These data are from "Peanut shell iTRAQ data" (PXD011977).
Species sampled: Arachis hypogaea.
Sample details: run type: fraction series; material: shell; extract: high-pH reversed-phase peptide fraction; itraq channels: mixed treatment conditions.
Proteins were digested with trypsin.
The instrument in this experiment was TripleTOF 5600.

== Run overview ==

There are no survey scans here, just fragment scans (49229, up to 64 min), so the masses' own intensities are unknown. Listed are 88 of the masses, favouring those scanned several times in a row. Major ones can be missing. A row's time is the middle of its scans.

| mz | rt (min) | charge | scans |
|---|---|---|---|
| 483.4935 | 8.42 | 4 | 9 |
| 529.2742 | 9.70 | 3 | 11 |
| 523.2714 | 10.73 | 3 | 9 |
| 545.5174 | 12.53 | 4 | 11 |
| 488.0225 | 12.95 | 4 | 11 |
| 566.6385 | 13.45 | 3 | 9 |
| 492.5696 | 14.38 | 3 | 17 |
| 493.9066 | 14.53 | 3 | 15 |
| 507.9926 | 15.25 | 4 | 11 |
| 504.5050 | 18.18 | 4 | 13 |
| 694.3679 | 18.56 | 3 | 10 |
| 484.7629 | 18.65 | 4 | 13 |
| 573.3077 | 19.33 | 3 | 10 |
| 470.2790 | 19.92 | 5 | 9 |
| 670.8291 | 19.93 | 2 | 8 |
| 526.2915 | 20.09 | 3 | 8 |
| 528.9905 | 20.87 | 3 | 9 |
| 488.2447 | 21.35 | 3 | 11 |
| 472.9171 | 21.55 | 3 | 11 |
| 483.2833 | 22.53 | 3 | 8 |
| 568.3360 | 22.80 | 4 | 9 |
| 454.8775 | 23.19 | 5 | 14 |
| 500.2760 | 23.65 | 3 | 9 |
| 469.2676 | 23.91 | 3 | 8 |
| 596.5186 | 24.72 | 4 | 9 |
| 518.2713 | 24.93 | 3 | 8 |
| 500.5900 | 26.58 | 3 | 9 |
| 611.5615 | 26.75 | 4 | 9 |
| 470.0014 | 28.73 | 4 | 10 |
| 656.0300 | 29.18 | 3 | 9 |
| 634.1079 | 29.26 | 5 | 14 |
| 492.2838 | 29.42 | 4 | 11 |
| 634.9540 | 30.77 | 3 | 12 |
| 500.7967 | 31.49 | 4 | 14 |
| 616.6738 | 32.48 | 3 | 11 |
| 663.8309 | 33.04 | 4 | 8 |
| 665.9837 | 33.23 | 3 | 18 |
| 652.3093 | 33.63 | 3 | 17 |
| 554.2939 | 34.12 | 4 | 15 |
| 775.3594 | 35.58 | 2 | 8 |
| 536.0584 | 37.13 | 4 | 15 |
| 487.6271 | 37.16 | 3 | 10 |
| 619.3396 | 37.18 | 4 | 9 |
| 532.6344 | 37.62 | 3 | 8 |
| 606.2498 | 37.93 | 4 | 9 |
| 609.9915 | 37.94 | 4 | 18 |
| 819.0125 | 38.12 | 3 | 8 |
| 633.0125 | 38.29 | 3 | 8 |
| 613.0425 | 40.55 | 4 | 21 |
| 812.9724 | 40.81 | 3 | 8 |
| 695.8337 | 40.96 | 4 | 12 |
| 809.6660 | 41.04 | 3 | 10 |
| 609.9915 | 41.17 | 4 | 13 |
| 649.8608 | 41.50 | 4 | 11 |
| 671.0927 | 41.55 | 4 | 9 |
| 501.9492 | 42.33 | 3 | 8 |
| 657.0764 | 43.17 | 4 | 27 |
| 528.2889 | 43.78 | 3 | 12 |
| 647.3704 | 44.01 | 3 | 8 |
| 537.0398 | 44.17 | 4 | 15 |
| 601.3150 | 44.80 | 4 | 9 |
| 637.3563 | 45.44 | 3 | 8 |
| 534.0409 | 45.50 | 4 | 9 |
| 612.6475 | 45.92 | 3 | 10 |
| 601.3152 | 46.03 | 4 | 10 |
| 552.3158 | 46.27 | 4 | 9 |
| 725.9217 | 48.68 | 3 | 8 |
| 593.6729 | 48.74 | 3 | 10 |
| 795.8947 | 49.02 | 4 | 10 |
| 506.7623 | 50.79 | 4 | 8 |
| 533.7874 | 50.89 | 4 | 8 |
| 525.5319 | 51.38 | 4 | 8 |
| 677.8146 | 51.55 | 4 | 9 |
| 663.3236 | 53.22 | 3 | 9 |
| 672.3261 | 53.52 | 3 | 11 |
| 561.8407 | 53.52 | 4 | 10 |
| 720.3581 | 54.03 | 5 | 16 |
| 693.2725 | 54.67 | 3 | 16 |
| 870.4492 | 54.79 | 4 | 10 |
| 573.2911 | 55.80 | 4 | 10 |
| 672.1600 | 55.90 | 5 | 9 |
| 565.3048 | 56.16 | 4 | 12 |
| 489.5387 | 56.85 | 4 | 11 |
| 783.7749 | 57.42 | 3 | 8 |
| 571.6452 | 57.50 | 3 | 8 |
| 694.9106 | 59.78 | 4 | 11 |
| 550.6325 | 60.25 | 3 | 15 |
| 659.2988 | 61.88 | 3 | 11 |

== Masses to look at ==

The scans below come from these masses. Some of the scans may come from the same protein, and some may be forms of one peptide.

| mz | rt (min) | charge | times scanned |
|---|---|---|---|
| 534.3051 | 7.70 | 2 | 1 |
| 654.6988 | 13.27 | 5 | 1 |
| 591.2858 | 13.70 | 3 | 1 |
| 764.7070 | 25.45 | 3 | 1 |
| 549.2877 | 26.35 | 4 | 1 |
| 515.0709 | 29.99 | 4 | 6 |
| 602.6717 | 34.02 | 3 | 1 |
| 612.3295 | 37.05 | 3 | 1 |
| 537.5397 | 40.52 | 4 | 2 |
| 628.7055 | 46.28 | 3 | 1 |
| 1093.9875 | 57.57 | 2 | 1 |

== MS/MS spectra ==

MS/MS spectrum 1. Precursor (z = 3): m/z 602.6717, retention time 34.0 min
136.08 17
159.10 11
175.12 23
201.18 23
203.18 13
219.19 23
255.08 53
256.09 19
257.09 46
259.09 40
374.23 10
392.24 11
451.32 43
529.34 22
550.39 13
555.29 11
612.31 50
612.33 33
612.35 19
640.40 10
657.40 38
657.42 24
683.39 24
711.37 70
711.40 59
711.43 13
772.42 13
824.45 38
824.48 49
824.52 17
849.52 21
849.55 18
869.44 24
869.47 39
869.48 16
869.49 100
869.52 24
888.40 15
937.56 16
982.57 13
What each peak is: 175.12 [y1 +R], 529.34 [y5], 657.40 [y6 +Q], 772.42 [y7 +D], 869.48 [y8 +P], 982.57 [y9 +I], 392.24 [b1 +(+304.21)-S], 555.29 [b2 +Y], 612.33 [b3 +G], 711.40 [b4 +V], 824.48 [b5 +L], 937.56 [b6 +I], 640.40 [y6-NH3], 683.39 [a4], 136.08 [imm(Y)]
Best match: (+304.21)-SYGVLIPDQGIALR [99%]

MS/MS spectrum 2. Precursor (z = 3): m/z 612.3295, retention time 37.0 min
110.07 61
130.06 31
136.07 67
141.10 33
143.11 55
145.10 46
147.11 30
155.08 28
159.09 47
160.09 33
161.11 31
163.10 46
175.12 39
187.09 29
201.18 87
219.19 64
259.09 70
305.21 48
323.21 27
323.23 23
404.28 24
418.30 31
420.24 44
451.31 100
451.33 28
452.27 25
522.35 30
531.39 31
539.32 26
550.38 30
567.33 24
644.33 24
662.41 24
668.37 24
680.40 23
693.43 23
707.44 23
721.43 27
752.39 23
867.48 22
What each peak is: -
Best match: unassigned

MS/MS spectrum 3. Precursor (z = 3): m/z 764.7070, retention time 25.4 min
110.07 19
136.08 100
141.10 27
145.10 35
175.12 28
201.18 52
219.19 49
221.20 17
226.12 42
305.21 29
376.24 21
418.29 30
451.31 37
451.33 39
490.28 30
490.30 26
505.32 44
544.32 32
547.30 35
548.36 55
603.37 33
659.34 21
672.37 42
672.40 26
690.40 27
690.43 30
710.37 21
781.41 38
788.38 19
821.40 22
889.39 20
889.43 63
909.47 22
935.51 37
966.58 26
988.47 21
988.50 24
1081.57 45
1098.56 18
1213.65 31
What each peak is: 451.31 [y1 +K(+304.21)], 548.36 [y2 +P], 418.29 [b1 +(+304.21)-L], 505.32 [b2 +S], 935.51 [b6], 1098.56 [b7 +Y], 136.08 [imm(Y)], 305.21 [intact tag]
Best match: (+304.21)-LSPFADYADSGDSNPK(+304.21) [90%]
Further peaks fit a co-eluting peptide: (+304.21)-ANLSIYDPQVTEDQIQR (3+), giving 175.12 [y1], 490.28 [b2], 544.32 [y4], 603.37 [b3], 659.34 [y5], 690.40 [b4], 788.38 [y6], 889.43 [y7], 988.50 [y8], 1081.57 [b7]

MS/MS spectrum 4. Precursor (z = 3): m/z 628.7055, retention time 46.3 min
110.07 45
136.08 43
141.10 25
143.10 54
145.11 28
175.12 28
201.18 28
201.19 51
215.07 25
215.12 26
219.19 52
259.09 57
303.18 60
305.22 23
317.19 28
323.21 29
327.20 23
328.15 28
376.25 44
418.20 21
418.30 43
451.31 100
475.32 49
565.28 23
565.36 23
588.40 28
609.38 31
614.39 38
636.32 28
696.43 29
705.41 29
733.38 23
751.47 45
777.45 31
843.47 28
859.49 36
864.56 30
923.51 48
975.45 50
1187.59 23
What each peak is: 451.31 [y1 +K(+304.21)], 565.36 [y2 +N], 705.41 [y9 2+], 418.30 [b1 +(+304.21)-L], 475.32 [b2 +G], 588.40 [b3 +L], 751.47 [b4 +Y], 864.56 [b5 +I], 696.43 [y9-H2O 2+], 136.08 [imm(Y)], 305.22 [intact tag]
Best match: (+304.21)-LGLYIVNELNK(+304.21) [99%]

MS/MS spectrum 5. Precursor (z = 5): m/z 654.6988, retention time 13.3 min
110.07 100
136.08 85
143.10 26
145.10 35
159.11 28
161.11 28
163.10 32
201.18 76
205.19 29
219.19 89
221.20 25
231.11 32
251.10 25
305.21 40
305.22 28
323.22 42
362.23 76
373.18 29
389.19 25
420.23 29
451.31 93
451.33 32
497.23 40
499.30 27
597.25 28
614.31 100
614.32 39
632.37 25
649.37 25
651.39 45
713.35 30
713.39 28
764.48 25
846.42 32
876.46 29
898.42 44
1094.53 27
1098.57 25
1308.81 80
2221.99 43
What each peak is: 451.31 [y1 +K(+304.21)], 713.39 [y3 +DM(+15.99)], 876.46 [y4 +Y], 362.23 [b1 +(+304.21)-G], 499.30 [b2 +H], 614.32 [b3 +D], 389.19 [b4 2+ +Y], 497.23 [b6 2+ +SE], 2221.99 [b17], 649.37 [y3-CH4SO], 846.42 [b5-H2O], 597.25 [b8-H2O 2+], 110.07 [imm(H)], 136.08 [imm(Y)]
Best match: (+304.21)-GHDYSEMSLAYRPSHADATYDM(+15.99)K(+304.21) [90%]

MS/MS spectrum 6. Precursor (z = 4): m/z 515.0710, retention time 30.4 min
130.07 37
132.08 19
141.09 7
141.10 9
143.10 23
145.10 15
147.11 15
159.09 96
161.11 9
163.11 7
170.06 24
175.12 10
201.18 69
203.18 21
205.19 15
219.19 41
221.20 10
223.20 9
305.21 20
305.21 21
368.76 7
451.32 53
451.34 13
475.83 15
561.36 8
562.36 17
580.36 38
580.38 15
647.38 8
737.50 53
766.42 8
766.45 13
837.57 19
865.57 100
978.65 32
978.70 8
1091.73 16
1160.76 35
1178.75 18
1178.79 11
What each peak is: 451.32 [y1 +K(+304.21)], 580.36 [y2 +E], 766.45 [y3 +W], 737.50 [b1 +(+304.21)-K(+304.21)], 865.57 [b2 +Q], 978.65 [b3 +I], 1091.73 [b4 +L], 1178.75 [b5 +S], 562.36 [y2-H2O], 1160.76 [b5-H2O], 837.57 [a2], 159.09 [imm(W)], 305.21 [intact tag]
Best match: (+304.21)-K(+304.21)QILSIWEK(+304.21) [99%]

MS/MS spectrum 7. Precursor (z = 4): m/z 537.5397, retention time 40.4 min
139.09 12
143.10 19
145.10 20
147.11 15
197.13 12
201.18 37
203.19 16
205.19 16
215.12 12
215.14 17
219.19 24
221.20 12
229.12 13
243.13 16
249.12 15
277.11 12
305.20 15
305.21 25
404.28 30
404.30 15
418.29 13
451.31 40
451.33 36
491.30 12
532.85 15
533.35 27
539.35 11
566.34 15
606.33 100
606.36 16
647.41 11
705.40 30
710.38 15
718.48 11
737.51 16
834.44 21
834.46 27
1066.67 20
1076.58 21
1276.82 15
What each peak is: 451.33 [y1 +K(+304.21)], 566.34 [y2 +D], 710.38 [y4 +GS], 404.28 [b1 +(+304.21)-V], 491.30 [b2 +S], 606.33 [b3 +D], 705.40 [b4 +V], 834.46 [b5 +E], 1076.58 [b7 +LE], 305.21 [intact tag]
Best match: (+304.21)-VSDVELEFLTGSDK(+304.21) [99%]

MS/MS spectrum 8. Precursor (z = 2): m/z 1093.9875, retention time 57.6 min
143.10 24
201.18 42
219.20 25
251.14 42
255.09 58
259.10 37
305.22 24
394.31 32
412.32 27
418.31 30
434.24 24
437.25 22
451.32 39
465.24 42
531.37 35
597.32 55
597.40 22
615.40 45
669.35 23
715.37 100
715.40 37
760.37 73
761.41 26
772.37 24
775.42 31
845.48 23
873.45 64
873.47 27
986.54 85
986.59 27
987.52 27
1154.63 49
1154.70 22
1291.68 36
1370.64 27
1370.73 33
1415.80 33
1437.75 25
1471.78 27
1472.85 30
What each peak is: -
Best match: not identified

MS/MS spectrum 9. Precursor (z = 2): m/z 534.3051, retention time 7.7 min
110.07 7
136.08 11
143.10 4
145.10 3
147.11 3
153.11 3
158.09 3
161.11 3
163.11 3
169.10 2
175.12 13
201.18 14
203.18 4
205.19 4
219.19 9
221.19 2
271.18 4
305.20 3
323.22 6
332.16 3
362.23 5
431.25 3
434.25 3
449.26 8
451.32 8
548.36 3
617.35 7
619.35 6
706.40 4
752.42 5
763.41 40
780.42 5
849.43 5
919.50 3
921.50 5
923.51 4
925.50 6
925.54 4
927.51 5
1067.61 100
What each peak is: 175.12 [y1 +R], 619.35 [y5], 706.40 [y6 +S], 362.23 [b1 +(+304.21)-G], 449.26 [b2 +S], 617.35 [b4 +PA], 780.42 [b5 +Y], 158.09 [y1-NH3], 271.18 [y2-NH3], 431.25 [b2-H2O], 752.42 [a5], 1067.61 [precursor], 332.16 [int(PAY)], 136.08 [imm(Y)]
Best match: (+304.21)-GSPAYLR [99%]

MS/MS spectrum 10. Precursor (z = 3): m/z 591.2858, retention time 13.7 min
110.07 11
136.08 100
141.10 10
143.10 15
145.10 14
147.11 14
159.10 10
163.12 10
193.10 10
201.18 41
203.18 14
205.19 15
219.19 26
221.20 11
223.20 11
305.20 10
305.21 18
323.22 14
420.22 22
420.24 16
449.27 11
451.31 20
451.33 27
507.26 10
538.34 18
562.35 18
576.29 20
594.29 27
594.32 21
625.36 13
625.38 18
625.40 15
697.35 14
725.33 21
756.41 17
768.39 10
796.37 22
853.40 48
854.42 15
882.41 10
What each peak is: 451.31 [y1 +K(+304.21)], 538.34 [y2 +S], 625.38 [y3 +S], 756.41 [y4 +M], 420.24 [b1 +(+304.21)-D], 507.26 [b2 +S], 594.29 [b3 +S], 725.33 [b4 +M], 796.37 [b5 +A], 853.40 [b6 +G], 576.29 [b3-H2O], 697.35 [a4], 136.08 [imm(Y)], 305.21 [intact tag]
Best match: (+304.21)-DSSMAGYMSSK(+304.21) [99%]

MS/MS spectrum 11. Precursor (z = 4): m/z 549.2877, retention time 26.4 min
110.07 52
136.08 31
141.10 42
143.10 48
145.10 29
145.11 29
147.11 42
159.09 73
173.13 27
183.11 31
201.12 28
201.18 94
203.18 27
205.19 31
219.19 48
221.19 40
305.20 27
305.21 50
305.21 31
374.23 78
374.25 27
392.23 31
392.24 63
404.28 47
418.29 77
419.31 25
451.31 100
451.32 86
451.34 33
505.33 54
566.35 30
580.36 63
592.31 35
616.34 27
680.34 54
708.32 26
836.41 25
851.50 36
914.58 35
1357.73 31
What each peak is: 451.32 [y1 +K(+304.21)], 914.58 [y5], 392.24 [b1 +(+304.21)-S], 505.33 [b2 +L], 836.41 [b5 +TN(+0.98)D], 110.07 [imm(H)], 159.09 [imm(W)], 305.21 [intact tag]
Best match: (+304.21)-SLTN(+0.98)DWEEHLNVK(+304.21) [60%]; or (+304.21)-SLTNDWEEHLNVK(+304.21) via the M+1 peak [15%]; or none of these [25%]
The extra dalton could be deamidation or an isotope peak.

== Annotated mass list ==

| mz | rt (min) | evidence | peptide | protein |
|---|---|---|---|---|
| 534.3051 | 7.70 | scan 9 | (+304.21)-GSPAYLR | allene-oxide cyclase (A0A444X9B6) |
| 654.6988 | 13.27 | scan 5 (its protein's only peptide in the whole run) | (+304.21)-GHDYSEMSLAYRPSHADATYDM(+15.99)K(+304.21) | Chorismate synthase (A0A445BCY7) (rests on one peptide) |
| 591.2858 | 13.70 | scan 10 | (+304.21)-DSSMAGYMSSK(+304.21) | Histidine kinase/HSP90-like ATPase domain-containing protein (A0A445C2X2) |
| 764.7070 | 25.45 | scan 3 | (+304.21)-LSPFADYADSGDSNPK(+304.21) | NADH:flavin oxidoreductase/NADH oxidase N-terminal domain-containing protein (A0A444YVF5) |
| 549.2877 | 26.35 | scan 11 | (+304.21)-SLTN(+0.98)DWEEHLNVK(+304.21) (uncertain) | Histidine kinase/HSP90-like ATPase domain-containing protein (A0A445C2X2), if the peptide is right |
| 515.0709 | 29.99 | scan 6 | (+304.21)-K(+304.21)QILSIWEK(+304.21) | fructokinase (A0A445BV50) |
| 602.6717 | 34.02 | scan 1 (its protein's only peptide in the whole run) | (+304.21)-SYGVLIPDQGIALR | thioredoxin-dependent peroxiredoxin (A0A445E7Y2) (rests on one peptide) |
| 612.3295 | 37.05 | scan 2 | no label | - |
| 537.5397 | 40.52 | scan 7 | (+304.21)-VSDVELEFLTGSDK(+304.21) | fructokinase (A0A445BV50) |
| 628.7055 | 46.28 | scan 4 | (+304.21)-LGLYIVNELNK(+304.21) | NADH:flavin oxidoreductase/NADH oxidase N-terminal domain-containing protein (A0A444YVF5) |
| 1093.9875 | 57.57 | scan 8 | no label | - |

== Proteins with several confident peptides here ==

- Scans 3 and 4: 2 peptides of NADH:flavin oxidoreductase/NADH oxidase N-terminal domain-containing protein (Ahy_B06g085741, A0A444YVF5). These scans cover residues 232-247 and 249-259 of its 367 residues.
- Scans 6 and 7: 2 peptides of fructokinase (Ahy_A08g039047, A0A445BV50). These scans cover residues 191-199 and 205-218 of its 330 residues.